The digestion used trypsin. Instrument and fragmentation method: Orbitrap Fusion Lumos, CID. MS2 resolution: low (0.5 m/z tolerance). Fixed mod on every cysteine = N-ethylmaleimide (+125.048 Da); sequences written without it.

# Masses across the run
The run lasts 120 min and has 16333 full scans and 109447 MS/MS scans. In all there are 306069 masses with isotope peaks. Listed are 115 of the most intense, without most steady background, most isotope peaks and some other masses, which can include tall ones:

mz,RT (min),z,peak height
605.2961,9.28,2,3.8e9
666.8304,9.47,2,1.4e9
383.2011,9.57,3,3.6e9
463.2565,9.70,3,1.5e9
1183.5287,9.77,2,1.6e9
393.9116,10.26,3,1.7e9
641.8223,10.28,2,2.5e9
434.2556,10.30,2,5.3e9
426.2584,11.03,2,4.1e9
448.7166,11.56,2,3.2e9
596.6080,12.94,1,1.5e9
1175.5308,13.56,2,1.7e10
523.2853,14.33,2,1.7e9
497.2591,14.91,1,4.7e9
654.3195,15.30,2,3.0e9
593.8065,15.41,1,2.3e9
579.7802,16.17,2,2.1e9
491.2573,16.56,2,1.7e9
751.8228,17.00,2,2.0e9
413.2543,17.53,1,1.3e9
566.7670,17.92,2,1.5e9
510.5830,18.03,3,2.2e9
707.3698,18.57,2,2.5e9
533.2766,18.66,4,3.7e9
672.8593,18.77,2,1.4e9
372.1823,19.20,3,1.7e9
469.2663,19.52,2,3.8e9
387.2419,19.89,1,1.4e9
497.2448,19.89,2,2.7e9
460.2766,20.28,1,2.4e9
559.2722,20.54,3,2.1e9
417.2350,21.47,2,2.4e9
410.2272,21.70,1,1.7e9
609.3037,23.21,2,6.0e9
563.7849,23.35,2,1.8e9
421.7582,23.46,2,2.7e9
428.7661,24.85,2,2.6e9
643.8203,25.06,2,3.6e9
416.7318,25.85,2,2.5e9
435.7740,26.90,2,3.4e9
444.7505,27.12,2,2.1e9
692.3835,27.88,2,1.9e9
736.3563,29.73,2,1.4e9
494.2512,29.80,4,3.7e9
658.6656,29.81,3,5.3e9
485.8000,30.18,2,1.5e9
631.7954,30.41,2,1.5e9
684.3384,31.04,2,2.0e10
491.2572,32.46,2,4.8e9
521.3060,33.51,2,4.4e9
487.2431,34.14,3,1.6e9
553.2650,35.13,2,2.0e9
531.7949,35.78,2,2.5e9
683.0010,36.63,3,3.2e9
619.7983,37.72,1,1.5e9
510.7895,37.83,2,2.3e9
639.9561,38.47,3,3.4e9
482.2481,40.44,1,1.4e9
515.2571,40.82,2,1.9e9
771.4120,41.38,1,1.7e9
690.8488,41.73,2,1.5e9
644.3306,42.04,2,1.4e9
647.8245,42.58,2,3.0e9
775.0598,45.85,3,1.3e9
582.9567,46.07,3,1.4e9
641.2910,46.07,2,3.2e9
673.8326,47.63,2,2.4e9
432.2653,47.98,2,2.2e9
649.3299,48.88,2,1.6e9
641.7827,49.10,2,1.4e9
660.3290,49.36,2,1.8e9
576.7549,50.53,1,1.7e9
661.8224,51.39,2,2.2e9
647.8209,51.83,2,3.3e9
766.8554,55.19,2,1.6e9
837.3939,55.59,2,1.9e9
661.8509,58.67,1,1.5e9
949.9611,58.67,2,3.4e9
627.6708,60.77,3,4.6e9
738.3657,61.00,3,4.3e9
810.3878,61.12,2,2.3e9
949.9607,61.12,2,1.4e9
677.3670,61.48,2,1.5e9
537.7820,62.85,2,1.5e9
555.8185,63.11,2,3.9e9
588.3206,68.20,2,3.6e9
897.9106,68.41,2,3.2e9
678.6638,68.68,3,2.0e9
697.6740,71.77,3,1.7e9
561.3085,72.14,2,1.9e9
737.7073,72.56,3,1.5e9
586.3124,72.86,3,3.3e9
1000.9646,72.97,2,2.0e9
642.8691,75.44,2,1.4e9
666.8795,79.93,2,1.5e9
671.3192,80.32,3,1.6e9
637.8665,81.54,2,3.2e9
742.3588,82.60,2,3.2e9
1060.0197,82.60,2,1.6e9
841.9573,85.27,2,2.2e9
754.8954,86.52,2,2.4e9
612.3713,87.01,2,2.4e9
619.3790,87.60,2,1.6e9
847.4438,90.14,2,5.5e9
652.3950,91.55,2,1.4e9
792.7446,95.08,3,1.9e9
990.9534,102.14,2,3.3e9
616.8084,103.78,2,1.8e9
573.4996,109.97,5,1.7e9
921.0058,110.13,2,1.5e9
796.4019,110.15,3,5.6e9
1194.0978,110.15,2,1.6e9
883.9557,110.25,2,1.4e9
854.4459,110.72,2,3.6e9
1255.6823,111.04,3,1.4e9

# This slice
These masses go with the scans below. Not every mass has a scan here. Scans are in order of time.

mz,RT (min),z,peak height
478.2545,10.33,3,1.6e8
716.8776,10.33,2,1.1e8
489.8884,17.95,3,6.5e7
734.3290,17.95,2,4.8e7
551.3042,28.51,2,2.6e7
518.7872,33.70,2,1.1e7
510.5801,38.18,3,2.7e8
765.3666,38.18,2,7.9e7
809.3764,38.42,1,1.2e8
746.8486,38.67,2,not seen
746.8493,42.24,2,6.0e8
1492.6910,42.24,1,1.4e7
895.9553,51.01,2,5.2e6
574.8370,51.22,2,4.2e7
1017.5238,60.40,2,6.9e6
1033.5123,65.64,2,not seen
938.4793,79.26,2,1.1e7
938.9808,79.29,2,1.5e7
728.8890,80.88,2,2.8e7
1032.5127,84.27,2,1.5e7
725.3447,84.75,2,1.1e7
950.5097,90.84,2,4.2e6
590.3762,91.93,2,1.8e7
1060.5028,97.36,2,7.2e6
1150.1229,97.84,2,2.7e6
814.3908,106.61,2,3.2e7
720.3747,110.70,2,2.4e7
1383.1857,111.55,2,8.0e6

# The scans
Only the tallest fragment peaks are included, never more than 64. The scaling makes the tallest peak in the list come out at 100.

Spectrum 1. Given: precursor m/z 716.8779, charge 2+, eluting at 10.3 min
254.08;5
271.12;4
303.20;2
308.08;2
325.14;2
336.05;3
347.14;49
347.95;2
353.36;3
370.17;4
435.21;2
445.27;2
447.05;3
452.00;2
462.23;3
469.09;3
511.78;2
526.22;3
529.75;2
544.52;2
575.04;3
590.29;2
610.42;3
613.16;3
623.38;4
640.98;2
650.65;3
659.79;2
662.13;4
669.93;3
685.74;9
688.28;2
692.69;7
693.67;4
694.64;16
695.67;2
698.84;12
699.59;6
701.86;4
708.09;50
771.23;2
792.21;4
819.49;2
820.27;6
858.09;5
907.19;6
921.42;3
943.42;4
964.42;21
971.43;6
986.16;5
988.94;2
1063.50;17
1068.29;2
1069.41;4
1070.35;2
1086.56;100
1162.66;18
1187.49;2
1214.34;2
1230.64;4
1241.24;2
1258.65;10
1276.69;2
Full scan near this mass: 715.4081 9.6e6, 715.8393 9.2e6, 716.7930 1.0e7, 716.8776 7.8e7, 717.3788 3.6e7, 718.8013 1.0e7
Ranking:
1) NRVVGSGTSLDTAR 99%
Fragment assignments:
m/z 1086.56: b_11
m/z 708.09: precursor-H2O++
m/z 347.14: y_3
m/z 964.42: y_10
m/z 1162.66: y_12
m/z 1063.50: y_11
m/z 1258.65: b_13
m/z 820.27: y_8
m/z 971.43: b_10
m/z 254.08: b_2-NH3
m/z 1069.41: b_11-NH3
m/z 271.12: b_2
m/z 1230.64: a_13
m/z 370.17: b_3
m/z 662.13: y_6
m/z 613.16: b_6
m/z 462.23: y_4
m/z 526.22: b_5
m/z 1187.49: b_12
m/z 659.79: y_13++
m/z 1070.35: b_11-NH3 M+1
m/z 771.23: b_8

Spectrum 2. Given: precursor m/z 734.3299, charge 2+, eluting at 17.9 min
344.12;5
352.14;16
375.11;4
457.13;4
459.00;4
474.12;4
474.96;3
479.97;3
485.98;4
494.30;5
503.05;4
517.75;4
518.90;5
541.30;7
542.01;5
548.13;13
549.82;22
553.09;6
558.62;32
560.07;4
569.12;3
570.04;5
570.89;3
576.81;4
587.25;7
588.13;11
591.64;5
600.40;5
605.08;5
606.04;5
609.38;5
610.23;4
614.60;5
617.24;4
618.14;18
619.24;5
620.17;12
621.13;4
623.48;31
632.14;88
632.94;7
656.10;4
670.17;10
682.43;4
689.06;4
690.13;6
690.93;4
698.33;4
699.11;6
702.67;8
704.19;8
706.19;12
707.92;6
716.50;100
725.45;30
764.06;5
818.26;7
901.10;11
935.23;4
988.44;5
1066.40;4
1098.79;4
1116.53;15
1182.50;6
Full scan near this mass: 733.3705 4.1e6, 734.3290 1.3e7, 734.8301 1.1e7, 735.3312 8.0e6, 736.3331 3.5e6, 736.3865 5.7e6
Ranking:
1) NNGGGHLNHSQFW 99%
Fragment assignments:
m/z 632.14: b_12++ or b_7-H2O
m/z 558.62: b_11++
m/z 725.45: precursor-H2O++
m/z 549.82: b_11-H2O++
m/z 352.14: y_2
m/z 1116.53: b_11
m/z 620.17: y_11++
m/z 704.19: y_5
m/z 818.26: y_6
m/z 1182.50: y_10
m/z 988.44: b_10

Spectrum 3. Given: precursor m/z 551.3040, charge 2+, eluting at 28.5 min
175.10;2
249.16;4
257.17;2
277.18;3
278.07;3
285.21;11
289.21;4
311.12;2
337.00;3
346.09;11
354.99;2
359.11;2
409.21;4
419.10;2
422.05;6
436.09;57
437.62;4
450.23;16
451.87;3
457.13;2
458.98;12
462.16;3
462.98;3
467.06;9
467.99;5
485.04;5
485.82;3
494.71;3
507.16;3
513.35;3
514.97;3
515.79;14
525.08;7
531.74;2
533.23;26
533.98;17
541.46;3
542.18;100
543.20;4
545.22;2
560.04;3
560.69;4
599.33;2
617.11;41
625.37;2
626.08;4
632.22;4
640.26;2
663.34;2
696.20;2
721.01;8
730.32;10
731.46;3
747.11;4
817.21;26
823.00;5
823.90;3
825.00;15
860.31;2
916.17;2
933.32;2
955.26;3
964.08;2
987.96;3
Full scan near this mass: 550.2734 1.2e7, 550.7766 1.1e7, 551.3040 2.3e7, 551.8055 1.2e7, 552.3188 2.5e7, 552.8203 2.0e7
Ranking:
1) QGVSLGTLGNR 99%
Fragment assignments:
m/z 617.11: y_6
m/z 817.21: y_8
m/z 458.98: y_4
m/z 285.21: b_3
m/z 346.09: y_3
m/z 730.32: y_7
m/z 467.06: b_5-H2O
m/z 525.08: b_6-NH3
m/z 485.04: b_5
m/z 626.08: b_7-NH3
m/z 289.21: y_2
m/z 560.04: y_5
m/z 731.46: y_7 M+1
m/z 354.99: b_4-NH3
m/z 175.10: y_1
m/z 457.13: a_5
m/z 625.37: b_7-H2O

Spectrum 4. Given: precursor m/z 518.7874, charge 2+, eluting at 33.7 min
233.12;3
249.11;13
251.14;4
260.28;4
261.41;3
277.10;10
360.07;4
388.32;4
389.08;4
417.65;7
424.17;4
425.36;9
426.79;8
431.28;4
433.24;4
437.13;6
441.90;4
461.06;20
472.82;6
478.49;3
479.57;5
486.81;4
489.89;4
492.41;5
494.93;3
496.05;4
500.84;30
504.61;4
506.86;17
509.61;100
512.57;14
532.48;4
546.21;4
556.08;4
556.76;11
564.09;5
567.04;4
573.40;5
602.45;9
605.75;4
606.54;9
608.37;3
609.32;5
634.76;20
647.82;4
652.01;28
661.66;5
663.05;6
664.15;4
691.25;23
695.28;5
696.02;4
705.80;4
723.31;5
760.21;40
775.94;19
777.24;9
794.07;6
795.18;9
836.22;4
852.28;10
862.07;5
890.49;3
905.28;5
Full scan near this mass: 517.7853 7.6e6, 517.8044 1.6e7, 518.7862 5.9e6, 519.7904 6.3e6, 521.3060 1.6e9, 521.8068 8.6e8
Ranking: not identified

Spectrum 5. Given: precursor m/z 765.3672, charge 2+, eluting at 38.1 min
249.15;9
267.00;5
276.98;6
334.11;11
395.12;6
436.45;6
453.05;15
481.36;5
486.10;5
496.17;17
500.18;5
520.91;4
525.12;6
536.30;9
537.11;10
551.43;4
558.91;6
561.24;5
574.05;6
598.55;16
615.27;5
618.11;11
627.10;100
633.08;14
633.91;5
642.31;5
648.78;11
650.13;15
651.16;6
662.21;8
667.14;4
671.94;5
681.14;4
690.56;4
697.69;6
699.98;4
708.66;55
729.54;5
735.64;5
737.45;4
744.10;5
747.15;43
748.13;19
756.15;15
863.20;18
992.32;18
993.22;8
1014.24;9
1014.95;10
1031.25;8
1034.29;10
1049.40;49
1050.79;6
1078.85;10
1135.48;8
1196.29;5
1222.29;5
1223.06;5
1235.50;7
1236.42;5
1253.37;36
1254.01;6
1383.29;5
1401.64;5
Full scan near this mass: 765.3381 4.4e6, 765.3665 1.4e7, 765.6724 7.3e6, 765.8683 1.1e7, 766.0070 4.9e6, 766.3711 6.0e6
Ranking:
1) IYGFGETEHTTFK 99%
Fragment assignments:
m/z 627.10: y_11++
m/z 708.66: y_12++
m/z 1049.40: y_9
m/z 1253.37: y_11
m/z 992.32: y_8
m/z 863.20: y_7
m/z 496.17: y_4
m/z 598.55: y_10++
m/z 453.05: a_4
m/z 756.15: precursor-H2O++
m/z 633.08: y_5
m/z 334.11: b_3
m/z 618.11: y_11-H2O++
m/z 1034.29: b_9
m/z 249.15: a_2
m/z 1135.48: b_10
m/z 1031.25: y_9-H2O
m/z 993.22: y_8 M+1
m/z 1235.50: y_11-H2O
m/z 395.12: y_3
m/z 525.12: y_9++
m/z 1196.29: y_10
m/z 633.91: y_5 M+1
m/z 744.10: y_6-H2O
m/z 615.27: y_5-H2O
m/z 667.14: b_6

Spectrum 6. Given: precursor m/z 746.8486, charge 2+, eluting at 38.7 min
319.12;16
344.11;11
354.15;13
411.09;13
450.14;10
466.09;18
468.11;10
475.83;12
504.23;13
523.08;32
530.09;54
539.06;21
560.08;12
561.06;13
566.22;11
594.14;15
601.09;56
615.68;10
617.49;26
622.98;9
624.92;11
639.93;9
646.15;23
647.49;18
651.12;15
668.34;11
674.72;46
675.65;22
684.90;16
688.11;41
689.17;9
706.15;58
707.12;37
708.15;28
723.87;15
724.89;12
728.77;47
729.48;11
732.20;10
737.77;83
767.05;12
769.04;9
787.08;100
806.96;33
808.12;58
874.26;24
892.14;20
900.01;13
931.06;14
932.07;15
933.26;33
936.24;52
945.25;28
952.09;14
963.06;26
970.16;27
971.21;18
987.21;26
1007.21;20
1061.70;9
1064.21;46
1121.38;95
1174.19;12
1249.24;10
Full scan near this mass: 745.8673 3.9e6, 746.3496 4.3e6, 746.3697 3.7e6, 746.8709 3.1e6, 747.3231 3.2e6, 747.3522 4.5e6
Ranking:
1) ATDFASIDAAPEER 90%
Fragment assignments:
m/z 787.08: y_7
m/z 737.77: precursor-H2O++
m/z 706.15: b_7
m/z 601.09: y_5
m/z 530.09: y_4
m/z 688.11: b_7-H2O
m/z 945.25: b_10-H2O
m/z 987.21: y_9
m/z 874.26: b_9-H2O
m/z 892.14: b_9
m/z 689.17: b_7-H2O M+1

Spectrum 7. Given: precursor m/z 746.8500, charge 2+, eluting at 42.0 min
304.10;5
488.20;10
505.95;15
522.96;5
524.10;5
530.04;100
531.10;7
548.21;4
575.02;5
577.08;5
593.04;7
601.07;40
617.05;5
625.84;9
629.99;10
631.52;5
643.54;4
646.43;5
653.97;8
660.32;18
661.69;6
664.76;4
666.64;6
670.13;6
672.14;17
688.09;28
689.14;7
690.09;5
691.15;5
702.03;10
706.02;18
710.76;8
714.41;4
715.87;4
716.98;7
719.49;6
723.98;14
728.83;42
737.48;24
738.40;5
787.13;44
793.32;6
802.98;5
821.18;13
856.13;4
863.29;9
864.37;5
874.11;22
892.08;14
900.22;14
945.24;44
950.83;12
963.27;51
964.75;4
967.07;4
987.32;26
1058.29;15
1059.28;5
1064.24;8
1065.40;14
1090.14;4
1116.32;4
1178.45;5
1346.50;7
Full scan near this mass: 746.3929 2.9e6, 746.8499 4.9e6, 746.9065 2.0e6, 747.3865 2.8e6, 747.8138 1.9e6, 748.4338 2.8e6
Same precursor as scan 6, but 3 min later. Shared peaks include scan 6's b_7, b_9, y_4, y_5, y_7 and y_9.
Ranking:
1) ATDFASIDAAPEER 99%
Fragment assignments:
m/z 530.04: y_4
m/z 963.27: b_10
m/z 787.13: y_7
m/z 945.24: b_10-H2O
m/z 601.07: y_5
m/z 688.09: b_7-H2O
m/z 987.32: y_9
m/z 737.48: precursor-H2O++
m/z 874.11: b_9-H2O
m/z 706.02: b_7
m/z 672.14: y_6
m/z 505.95: b_5
m/z 1058.29: y_10
m/z 892.08: b_9
m/z 900.22: y_8
m/z 821.18: b_8
m/z 531.10: y_4 M+1
m/z 593.04: b_6
m/z 575.02: b_6-H2O
m/z 304.10: y_2
m/z 1059.28: y_10 M+1

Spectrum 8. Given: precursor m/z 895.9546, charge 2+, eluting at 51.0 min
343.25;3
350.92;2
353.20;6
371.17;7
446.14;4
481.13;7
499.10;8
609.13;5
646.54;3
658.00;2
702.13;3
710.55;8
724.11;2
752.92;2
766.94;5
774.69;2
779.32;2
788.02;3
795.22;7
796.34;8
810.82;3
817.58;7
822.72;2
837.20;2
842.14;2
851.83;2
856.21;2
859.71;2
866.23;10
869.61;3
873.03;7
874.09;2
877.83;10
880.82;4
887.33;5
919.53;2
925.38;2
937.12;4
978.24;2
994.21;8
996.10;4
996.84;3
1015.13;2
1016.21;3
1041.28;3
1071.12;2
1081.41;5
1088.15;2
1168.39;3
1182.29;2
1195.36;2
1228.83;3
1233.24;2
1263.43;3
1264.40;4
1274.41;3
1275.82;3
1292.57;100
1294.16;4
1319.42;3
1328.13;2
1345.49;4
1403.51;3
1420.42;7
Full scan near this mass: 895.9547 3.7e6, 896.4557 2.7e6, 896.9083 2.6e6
Ranking:
1) GVTLQPNSGAAGEYTGLR 99%
Fragment assignments:
m/z 1292.57: y_13
m/z 866.23: y_8
m/z 710.55: y_14++ or b_7
m/z 499.10: b_5
m/z 994.21: y_10
m/z 795.22: y_7
m/z 1420.42: y_14
m/z 371.17: b_4
m/z 481.13: b_5-H2O
m/z 609.13: y_5
m/z 1081.41: y_11
m/z 1345.49: b_14
m/z 446.14: y_4
m/z 1403.51: y_14-NH3
m/z 1274.41: y_13-H2O
m/z 779.32: b_8-H2O
m/z 1182.29: b_13
m/z 978.24: b_11-H2O
m/z 925.38: b_10
m/z 837.20: b_9-NH3

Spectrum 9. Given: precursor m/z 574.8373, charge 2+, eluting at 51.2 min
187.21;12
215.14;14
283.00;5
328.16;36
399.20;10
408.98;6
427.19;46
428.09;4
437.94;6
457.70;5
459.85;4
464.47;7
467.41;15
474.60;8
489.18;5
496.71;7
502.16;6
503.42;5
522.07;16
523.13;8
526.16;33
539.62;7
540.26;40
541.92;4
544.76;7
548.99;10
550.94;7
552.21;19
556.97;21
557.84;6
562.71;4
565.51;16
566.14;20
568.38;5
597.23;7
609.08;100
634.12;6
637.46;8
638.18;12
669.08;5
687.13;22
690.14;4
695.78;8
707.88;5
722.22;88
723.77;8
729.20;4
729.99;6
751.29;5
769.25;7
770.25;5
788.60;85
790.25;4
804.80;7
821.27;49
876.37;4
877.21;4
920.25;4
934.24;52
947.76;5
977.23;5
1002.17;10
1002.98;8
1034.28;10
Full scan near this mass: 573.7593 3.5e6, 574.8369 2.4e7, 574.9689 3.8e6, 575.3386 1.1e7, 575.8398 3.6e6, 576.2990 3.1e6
Ranking:
1) TLLVIGNYQK 99%
Fragment assignments:
m/z 609.08: y_5
m/z 722.22: y_6
m/z 934.24: y_8
m/z 821.27: y_7
m/z 427.19: b_4
m/z 540.26: b_5
m/z 328.16: b_3
m/z 552.21: y_4
m/z 565.51: precursor-H2O++
m/z 522.07: b_5-H2O
m/z 215.14: b_2
m/z 187.21: a_2
m/z 399.20: a_4
m/z 597.23: b_6
m/z 428.09: b_4 M+1

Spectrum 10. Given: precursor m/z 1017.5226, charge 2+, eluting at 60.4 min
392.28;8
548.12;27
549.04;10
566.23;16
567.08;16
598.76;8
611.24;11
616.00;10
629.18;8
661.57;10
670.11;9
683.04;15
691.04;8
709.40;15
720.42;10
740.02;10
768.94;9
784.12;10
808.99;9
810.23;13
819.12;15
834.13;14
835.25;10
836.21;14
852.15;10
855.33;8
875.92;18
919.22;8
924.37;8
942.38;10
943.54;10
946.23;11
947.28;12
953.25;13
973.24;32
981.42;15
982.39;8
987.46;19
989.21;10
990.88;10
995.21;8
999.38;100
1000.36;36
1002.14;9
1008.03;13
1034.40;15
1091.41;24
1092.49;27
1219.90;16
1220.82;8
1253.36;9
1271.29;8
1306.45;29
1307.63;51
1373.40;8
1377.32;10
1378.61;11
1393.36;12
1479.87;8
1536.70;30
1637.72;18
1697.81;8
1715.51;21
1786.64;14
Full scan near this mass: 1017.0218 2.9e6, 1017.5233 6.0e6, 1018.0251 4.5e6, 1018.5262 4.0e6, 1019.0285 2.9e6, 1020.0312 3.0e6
Ranking:
1) VAADIENATTTLNGGTLGSTK 75%
Fragment assignments:
m/z 947.28: y_10
m/z 720.42: y_8
m/z 661.57: y_14++
m/z 392.28: y_4

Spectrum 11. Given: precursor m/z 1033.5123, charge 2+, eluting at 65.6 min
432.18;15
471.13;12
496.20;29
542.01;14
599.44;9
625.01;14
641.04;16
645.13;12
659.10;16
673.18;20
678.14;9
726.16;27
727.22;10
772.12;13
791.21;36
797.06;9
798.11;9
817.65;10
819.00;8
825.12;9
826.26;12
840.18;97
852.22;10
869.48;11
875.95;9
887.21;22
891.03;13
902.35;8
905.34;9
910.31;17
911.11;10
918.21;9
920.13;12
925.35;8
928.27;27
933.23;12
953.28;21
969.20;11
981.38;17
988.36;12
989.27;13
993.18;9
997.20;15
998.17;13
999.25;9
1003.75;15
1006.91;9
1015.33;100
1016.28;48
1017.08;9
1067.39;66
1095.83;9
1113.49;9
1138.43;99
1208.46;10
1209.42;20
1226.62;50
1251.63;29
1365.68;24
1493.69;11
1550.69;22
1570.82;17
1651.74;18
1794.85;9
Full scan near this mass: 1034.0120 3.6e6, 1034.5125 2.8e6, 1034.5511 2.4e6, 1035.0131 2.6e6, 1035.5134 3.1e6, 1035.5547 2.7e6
Ranking:
1) SIDVTGQNIANINTEGYTR 99%
Fragment assignments:
m/z 1138.43: y_10
m/z 840.18: y_7
m/z 1067.39: y_9
m/z 1226.62: b_12
m/z 496.20: y_4
m/z 1251.63: y_11
m/z 928.27: b_9
m/z 726.16: y_6
m/z 1365.68: y_12
m/z 1550.69: y_14
m/z 953.28: y_8
m/z 673.18: a_7
m/z 1209.42: b_12-NH3
m/z 1651.74: y_15
m/z 910.31: b_9-H2O
m/z 1570.82: b_15
m/z 625.01: y_5
m/z 826.26: y_15++
m/z 1493.69: y_13
m/z 1208.46: b_12-H2O
m/z 911.11: b_9-H2O M+1
m/z 727.22: y_6 M+1
m/z 798.11: b_8-NH3
m/z 1113.49: b_11
m/z 875.95: y_16++

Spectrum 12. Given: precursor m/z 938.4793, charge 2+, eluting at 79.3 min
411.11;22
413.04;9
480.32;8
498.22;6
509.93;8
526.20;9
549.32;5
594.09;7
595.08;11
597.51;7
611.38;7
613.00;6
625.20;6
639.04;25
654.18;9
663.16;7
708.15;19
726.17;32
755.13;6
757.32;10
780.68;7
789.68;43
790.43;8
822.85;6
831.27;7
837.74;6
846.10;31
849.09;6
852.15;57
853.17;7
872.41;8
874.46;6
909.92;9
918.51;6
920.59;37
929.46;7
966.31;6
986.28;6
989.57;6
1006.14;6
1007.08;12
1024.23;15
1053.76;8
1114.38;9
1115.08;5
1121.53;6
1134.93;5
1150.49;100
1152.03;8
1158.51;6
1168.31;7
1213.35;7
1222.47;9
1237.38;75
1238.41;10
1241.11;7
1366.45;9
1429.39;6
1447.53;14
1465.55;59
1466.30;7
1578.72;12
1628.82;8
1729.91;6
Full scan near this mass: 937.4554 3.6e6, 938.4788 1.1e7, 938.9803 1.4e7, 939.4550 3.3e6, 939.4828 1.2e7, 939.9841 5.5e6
Ranking:
1) ALILCSPSNPTGSVYTK 99%
Fragment assignments:
m/z 1150.49: y_11
m/z 1237.38: y_12
m/z 1465.55: y_13 or b_14
m/z 852.15: y_8
m/z 789.68: y_14++
m/z 726.17: b_6
m/z 846.10: y_15++
m/z 639.04: b_5
m/z 411.11: b_4 or y_3
m/z 708.15: b_6-H2O
m/z 1024.23: b_9
m/z 1447.53: b_14-H2O or y_13-H2O
m/z 1578.72: y_14
m/z 1238.41: y_12 M+1
m/z 1222.47: b_11
m/z 654.18: y_6
m/z 1366.45: b_13
m/z 509.93: y_4
m/z 1628.82: b_15
m/z 929.46: precursor-H2O++
m/z 853.17: y_8 M+1
m/z 611.38: a_5
m/z 755.13: y_7
m/z 966.31: y_9
m/z 1729.91: b_16
m/z 1121.53: b_10

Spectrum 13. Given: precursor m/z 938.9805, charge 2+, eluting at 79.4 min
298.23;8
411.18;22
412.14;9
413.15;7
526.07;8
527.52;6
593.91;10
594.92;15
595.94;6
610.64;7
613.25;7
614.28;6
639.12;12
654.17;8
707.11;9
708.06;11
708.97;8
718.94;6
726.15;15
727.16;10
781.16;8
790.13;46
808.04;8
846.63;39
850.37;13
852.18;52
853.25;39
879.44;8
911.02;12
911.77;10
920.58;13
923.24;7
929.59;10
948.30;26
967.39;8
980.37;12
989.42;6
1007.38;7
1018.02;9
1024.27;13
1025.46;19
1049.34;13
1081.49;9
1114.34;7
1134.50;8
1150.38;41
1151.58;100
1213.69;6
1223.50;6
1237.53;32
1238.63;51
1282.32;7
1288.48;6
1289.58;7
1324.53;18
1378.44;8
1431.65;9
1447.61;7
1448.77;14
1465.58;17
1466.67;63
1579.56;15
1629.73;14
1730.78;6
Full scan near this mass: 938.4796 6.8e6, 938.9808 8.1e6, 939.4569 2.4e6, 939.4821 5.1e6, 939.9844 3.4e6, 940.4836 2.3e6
Compared with scan 12, this peptide measures about 1.00 Da heavier. Recurring here: scan 12's b_5, b_6, y_6, y_8 and y_14++.
Ranking:
1) ALILCSPSN[Deamidated]PTGSVYTK 85%
2) ALILCSPSNPTGSVYTK at M+1 5%
The extra dalton could be deamidation or an isotope peak.
Fragment assignments for the leading candidate:
m/z 1151.58: y_11
m/z 1466.67: y_13 or b_14
m/z 852.18: y_8
m/z 1238.63: y_12
m/z 790.13: y_14++
m/z 846.63: y_15++
m/z 411.18: y_3 or b_4
m/z 1025.46: b_9
m/z 1579.56: y_14
m/z 726.15: b_6
m/z 1629.73: b_15
m/z 1448.77: b_14-H2O or y_13-H2O
m/z 639.12: b_5
m/z 967.39: y_9
m/z 654.17: y_6
m/z 298.23: b_3
m/z 1134.50: y_11-NH3
m/z 1007.38: b_9-H2O
m/z 1730.78: b_16
m/z 1223.50: b_11

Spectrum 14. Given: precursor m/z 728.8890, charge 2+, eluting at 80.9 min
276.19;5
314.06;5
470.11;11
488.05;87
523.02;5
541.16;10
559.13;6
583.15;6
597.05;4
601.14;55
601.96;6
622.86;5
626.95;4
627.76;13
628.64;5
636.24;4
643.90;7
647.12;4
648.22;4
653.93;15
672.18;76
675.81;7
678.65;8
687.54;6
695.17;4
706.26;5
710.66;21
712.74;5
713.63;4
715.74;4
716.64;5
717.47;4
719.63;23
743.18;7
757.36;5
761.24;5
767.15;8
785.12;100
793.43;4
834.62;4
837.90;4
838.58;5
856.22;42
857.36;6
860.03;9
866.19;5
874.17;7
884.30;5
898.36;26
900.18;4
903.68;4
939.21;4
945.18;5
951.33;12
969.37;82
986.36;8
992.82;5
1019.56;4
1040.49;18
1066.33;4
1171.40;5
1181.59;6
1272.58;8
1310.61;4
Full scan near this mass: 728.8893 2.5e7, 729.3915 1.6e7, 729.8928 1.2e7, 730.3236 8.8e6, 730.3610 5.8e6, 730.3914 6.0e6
Ranking:
1) PSTMAAIIALPDEK 99%
Fragment assignments:
m/z 785.12: y_7 or b_8
m/z 488.05: y_4 or b_5
m/z 969.37: y_9
m/z 672.18: y_6 or b_7
m/z 601.14: y_5
m/z 856.22: b_9
m/z 898.36: y_8
m/z 719.63: precursor-H2O++
m/z 1040.49: y_10
m/z 627.76: y_12-H2O++
m/z 951.33: b_10-H2O
m/z 470.11: y_4-H2O or b_5-H2O
m/z 541.16: b_6-H2O
m/z 1272.58: y_12
m/z 767.15: b_8-H2O
m/z 857.36: b_9 M+1
m/z 559.13: b_6
m/z 1181.59: b_12
m/z 583.15: y_5-H2O
m/z 601.96: y_5 M+1
m/z 1171.40: y_11
m/z 1310.61: b_13
m/z 1066.33: b_11

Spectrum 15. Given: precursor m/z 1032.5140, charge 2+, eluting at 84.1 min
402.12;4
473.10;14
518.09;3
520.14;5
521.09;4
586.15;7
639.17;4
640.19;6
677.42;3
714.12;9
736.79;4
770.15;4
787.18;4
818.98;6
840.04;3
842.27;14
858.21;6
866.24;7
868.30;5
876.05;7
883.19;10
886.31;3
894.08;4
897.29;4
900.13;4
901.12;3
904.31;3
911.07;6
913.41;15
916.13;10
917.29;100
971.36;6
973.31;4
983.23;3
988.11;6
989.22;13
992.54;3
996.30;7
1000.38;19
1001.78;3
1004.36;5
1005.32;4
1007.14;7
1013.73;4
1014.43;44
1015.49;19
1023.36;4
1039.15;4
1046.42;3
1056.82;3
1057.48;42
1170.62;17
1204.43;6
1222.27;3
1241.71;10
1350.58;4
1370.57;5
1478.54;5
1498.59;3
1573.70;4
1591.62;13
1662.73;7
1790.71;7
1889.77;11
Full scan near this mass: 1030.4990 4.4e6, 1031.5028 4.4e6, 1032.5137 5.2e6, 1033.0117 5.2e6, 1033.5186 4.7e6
Ranking:
1) MTTTMQEALGSAQQIAQVR 99%
Fragment assignments:
m/z 1057.48: y_10
m/z 1000.38: y_9
m/z 1170.62: y_11
m/z 913.41: y_8
m/z 473.10: y_4
m/z 842.27: y_7
m/z 1591.62: b_15
m/z 989.22: b_9-H2O
m/z 1889.77: b_18
m/z 916.13: y_17++
m/z 1241.71: y_12
m/z 714.12: y_6
m/z 1007.14: b_9
m/z 586.15: y_5
m/z 1662.73: b_16
m/z 866.24: a_8
m/z 1790.71: b_17
m/z 1204.43: b_12-H2O
m/z 1370.57: y_13
m/z 1478.54: b_14
m/z 894.08: b_8
m/z 402.12: y_3
m/z 1023.36: precursor-H2O++
m/z 1350.58: b_13
m/z 1573.70: b_15-H2O
m/z 1498.59: y_14
m/z 1222.27: b_12
m/z 1046.42: b_10-H2O

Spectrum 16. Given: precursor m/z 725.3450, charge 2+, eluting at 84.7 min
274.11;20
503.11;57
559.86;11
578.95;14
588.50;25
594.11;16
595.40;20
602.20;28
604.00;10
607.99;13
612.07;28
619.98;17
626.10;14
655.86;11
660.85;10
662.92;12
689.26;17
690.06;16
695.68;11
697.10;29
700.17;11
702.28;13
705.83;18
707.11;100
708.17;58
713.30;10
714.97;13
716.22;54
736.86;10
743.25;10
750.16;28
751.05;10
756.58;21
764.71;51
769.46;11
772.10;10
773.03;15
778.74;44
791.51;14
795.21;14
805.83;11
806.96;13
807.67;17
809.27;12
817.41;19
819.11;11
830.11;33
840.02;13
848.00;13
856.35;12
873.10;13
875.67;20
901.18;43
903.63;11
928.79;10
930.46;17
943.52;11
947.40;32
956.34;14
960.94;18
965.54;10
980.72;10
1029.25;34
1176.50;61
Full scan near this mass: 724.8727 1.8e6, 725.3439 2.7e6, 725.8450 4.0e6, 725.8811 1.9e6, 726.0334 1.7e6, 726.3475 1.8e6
Ranking:
1) SWFQADLVCQK 99%
Fragment assignments:
m/z 1176.50: y_9
m/z 503.11: y_3
m/z 716.22: precursor-H2O++
m/z 901.18: y_7
m/z 1029.25: y_8
m/z 830.11: y_6
m/z 947.40: b_8
m/z 602.20: y_4
m/z 274.11: b_2

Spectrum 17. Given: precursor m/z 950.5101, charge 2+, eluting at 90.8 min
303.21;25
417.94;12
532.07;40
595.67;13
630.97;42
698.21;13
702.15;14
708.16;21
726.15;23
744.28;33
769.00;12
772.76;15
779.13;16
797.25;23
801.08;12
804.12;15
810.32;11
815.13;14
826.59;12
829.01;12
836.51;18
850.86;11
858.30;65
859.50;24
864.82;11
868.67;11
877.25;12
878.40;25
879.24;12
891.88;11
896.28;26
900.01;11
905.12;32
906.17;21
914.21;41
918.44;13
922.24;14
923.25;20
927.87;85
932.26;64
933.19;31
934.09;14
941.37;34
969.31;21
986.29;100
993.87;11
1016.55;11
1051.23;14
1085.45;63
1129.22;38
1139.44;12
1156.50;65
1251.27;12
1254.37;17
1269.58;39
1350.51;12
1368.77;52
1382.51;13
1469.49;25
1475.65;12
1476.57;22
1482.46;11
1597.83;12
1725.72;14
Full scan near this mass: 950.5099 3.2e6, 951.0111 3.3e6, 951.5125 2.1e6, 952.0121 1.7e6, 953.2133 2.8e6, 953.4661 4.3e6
Ranking:
1) ELISSTLAVQNLVNDQR 99%
Fragment assignments:
m/z 986.29: y_8
m/z 858.30: y_7
m/z 1156.50: y_10
m/z 1085.45: y_9
m/z 1368.77: b_13
m/z 532.07: y_4
m/z 1269.58: y_11
m/z 941.37: precursor-H2O++
m/z 744.28: y_6 or b_7
m/z 797.25: b_8-H2O
m/z 969.31: y_8-NH3
m/z 772.76: y_14++
m/z 1725.72: b_16
m/z 1139.44: b_11-NH3 or y_10-NH3
m/z 1597.83: b_15
m/z 417.94: y_3

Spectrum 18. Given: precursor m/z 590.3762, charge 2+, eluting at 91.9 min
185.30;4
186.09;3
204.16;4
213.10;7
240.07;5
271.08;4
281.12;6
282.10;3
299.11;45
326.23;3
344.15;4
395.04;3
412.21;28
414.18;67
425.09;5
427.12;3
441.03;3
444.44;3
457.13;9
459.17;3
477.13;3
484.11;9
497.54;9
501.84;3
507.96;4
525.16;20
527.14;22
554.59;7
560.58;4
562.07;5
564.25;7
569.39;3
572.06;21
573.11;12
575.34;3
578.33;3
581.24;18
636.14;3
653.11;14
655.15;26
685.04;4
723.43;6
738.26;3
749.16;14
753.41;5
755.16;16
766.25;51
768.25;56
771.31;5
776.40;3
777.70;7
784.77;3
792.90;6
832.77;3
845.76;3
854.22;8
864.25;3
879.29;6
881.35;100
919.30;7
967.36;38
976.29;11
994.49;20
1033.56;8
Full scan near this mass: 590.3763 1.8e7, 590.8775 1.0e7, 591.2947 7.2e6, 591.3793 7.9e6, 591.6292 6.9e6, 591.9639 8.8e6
Ranking:
1) VITNKPILPGK 85%
Fragment assignments:
m/z 414.18: y_4
m/z 766.25: b_7
m/z 967.36: y_9
m/z 527.14: y_5
m/z 581.24: precursor-H2O++
m/z 749.16: b_7-NH3
m/z 653.11: b_6
m/z 976.29: b_9
m/z 484.11: y_9++
m/z 1033.56: b_10
m/z 213.10: b_2
m/z 879.29: b_8
m/z 636.14: b_6-NH3
m/z 738.26: a_7

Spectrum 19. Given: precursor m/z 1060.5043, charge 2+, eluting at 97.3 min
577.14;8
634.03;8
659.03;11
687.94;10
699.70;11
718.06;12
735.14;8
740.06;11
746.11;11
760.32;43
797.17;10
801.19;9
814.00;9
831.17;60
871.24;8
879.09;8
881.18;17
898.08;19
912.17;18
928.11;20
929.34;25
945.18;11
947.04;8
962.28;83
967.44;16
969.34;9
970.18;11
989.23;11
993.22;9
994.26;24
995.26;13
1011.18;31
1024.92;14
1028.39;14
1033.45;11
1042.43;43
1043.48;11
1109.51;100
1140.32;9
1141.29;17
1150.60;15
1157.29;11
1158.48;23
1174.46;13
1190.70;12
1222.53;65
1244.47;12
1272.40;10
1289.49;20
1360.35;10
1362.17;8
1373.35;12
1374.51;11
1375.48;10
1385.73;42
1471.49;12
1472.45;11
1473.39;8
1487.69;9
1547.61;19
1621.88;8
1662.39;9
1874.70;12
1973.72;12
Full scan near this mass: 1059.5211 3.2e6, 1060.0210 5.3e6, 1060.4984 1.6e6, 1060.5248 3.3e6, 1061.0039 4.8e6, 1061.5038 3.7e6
Ranking:
1) VYDDNQYLFMATENGLVK 99%
Fragment assignments:
m/z 1109.51: y_10
m/z 962.28: y_9
m/z 1222.53: y_11
m/z 831.17: y_8
m/z 760.32: y_7
m/z 1385.73: y_12
m/z 1011.18: b_8 or y_17++
m/z 929.34: y_16++
m/z 994.26: b_8-NH3
m/z 1158.48: b_9
m/z 1289.49: b_10
m/z 898.08: b_7
m/z 881.18: b_7-NH3
m/z 1141.29: b_9-NH3
m/z 995.26: b_8-NH3 M+1
m/z 718.06: b_6-NH3
m/z 1973.72: b_17
m/z 1874.70: b_16
m/z 659.03: y_6
m/z 1360.35: b_11
m/z 1272.40: b_10-NH3
m/z 1140.32: b_9-H2O
m/z 993.22: b_8-H2O
m/z 735.14: b_6

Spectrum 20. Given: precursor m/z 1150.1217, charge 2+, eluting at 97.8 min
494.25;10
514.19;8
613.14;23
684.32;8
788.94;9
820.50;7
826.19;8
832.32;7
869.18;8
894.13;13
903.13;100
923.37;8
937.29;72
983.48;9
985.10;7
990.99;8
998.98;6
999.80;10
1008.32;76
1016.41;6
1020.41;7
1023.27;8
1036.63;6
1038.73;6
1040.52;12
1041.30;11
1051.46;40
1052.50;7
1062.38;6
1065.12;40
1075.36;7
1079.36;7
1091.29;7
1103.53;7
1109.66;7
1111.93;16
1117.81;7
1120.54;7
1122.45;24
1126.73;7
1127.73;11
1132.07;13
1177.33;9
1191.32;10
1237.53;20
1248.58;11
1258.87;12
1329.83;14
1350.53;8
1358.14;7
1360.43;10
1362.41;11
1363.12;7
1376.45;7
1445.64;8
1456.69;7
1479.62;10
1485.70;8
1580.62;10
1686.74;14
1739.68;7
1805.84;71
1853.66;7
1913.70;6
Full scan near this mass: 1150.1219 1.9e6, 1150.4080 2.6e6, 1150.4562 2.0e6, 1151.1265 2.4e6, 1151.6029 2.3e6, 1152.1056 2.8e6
Ranking:
1) VALPIPQTEIDANPNIVQNPR 99%
Fragment assignments:
m/z 903.13: y_16++
m/z 1008.32: y_18++
m/z 937.29: y_8
m/z 1805.84: y_16
m/z 1065.12: y_19++
m/z 1051.46: y_9
m/z 1122.45: y_10
m/z 613.14: y_5
m/z 1237.53: y_11
m/z 1686.74: b_16
m/z 1248.58: b_12
m/z 1580.62: y_14
m/z 494.25: b_5
m/z 1479.62: y_13
m/z 514.19: y_4
m/z 1350.53: y_12
m/z 820.50: b_8
m/z 1052.50: y_9 M+1
m/z 1062.38: b_10

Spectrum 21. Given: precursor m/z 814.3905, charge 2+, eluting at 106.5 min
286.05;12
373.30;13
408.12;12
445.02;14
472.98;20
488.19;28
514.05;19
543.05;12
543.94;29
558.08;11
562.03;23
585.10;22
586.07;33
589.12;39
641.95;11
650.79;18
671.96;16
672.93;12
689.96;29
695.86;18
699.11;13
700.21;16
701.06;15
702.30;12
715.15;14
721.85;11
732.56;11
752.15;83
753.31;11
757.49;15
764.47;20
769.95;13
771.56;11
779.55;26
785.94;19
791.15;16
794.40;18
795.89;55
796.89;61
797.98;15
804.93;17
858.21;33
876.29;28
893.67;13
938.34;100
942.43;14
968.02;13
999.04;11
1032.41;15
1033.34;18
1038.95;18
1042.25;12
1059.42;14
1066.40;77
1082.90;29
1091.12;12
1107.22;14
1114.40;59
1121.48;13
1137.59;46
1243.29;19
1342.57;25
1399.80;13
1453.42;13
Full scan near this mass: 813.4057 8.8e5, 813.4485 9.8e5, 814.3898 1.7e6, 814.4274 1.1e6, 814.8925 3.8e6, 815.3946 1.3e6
Ranking:
1) EVDFAQWYTDVVR 99%
Fragment assignments:
m/z 938.34: y_7
m/z 752.15: y_6
m/z 1066.40: y_8
m/z 1137.59: y_9
m/z 589.12: y_5
m/z 858.21: b_7-H2O
m/z 876.29: b_7
m/z 488.19: y_4
m/z 562.03: b_5
m/z 472.98: b_4-H2O
m/z 700.21: y_11++
m/z 1453.42: b_12
m/z 373.30: y_3
m/z 753.31: y_6 M+1

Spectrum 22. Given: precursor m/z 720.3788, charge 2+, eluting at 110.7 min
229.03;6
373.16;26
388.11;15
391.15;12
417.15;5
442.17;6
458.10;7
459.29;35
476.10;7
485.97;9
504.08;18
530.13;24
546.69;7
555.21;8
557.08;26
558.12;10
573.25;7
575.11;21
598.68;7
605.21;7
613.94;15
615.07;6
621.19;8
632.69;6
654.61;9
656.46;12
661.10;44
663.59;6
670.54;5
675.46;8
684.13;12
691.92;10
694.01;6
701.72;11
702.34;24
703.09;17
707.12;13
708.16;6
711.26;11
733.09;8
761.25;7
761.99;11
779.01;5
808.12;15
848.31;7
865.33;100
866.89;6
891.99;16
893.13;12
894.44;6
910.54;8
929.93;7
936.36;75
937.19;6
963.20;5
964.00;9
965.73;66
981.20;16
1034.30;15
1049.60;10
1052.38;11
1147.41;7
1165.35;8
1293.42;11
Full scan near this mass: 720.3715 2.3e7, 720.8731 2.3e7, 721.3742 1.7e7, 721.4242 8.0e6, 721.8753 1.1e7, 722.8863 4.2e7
Ranking:
1) ENFLAGFMAALQK 90%
Fragment assignments:
m/z 865.33: y_8
m/z 936.36: y_9
m/z 661.10: y_6
m/z 459.29: y_4
m/z 557.08: b_5-H2O
m/z 530.13: y_5
m/z 575.11: b_5
m/z 504.08: b_4
m/z 981.20: b_9
m/z 388.11: y_3
m/z 1034.30: b_10-H2O
m/z 391.15: b_3
m/z 711.26: precursor-H2O++
m/z 1293.42: b_12
m/z 1052.38: b_10
m/z 1165.35: b_11
m/z 598.68: y_11++
m/z 476.10: a_4
m/z 761.25: b_7-H2O
m/z 1147.41: b_11-H2O
m/z 848.31: y_8-NH3
m/z 442.17: y_4-NH3
m/z 937.19: y_9 M+1
m/z 963.20: b_9-H2O

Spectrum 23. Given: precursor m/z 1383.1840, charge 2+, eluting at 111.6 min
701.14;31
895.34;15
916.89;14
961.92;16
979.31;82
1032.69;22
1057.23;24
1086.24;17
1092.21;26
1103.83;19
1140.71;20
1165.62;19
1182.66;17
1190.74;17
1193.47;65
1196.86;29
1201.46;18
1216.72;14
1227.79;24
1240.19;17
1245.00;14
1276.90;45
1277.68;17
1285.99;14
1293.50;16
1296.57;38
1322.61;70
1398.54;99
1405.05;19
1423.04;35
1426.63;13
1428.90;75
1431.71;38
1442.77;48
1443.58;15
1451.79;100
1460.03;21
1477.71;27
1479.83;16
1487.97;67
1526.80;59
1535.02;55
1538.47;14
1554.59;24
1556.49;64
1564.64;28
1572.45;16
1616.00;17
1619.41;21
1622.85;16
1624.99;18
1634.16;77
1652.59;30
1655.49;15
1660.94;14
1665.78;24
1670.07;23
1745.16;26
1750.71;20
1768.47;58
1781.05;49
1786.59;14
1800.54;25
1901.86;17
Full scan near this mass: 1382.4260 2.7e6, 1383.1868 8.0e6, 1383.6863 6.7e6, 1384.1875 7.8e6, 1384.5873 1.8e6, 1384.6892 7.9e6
Ranking:
1) VIVAMGSVCDTIEETIDYLLAAGEK 99%
Fragment assignments:
m/z 1451.79: y_13
m/z 979.31: y_9
m/z 1322.61: y_12
m/z 1193.47: y_11
m/z 1781.05: y_16
m/z 1276.90: y_23++
m/z 1296.57: b_12-H2O
m/z 701.14: y_7
m/z 1564.64: y_14
m/z 1092.21: y_10
m/z 1665.78: y_15
m/z 1554.59: b_14-H2O
m/z 1201.46: b_11
m/z 1901.86: b_17
m/z 1572.45: b_14
m/z 1655.49: b_15-H2O
m/z 1786.59: b_16

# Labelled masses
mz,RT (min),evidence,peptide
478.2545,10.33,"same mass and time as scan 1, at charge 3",NRVVGSGTSLDTAR
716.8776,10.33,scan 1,NRVVGSGTSLDTAR
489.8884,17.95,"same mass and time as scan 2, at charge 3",NNGGGHLNHSQFW
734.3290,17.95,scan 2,NNGGGHLNHSQFW
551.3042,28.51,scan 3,QGVSLGTLGNR
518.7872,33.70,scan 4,unassigned
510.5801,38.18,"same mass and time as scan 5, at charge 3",IYGFGETEHTTFK
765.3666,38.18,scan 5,IYGFGETEHTTFK
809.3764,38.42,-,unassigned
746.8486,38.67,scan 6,ATDFASIDAAPEER
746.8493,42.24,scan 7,ATDFASIDAAPEER
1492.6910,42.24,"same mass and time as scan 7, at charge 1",ATDFASIDAAPEER
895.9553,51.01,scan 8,GVTLQPNSGAAGEYTGLR
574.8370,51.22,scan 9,TLLVIGNYQK
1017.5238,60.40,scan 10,VAADIENATTTLNGGTLGSTK (uncertain)
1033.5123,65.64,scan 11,SIDVTGQNIANINTEGYTR
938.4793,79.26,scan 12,ALILCSPSNPTGSVYTK
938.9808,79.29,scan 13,ALILCSPSN[Deamidated]PTGSVYTK
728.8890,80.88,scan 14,PSTMAAIIALPDEK
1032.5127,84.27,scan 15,MTTTMQEALGSAQQIAQVR
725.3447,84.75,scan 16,SWFQADLVCQK
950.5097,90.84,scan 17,ELISSTLAVQNLVNDQR
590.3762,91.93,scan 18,VITNKPILPGK
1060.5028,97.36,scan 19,VYDDNQYLFMATENGLVK
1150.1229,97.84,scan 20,VALPIPQTEIDANPNIVQNPR
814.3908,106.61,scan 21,EVDFAQWYTDVVR
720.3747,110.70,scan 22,ENFLAGFMAALQK
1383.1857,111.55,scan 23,VIVAMGSVCDTIEETIDYLLAAGEK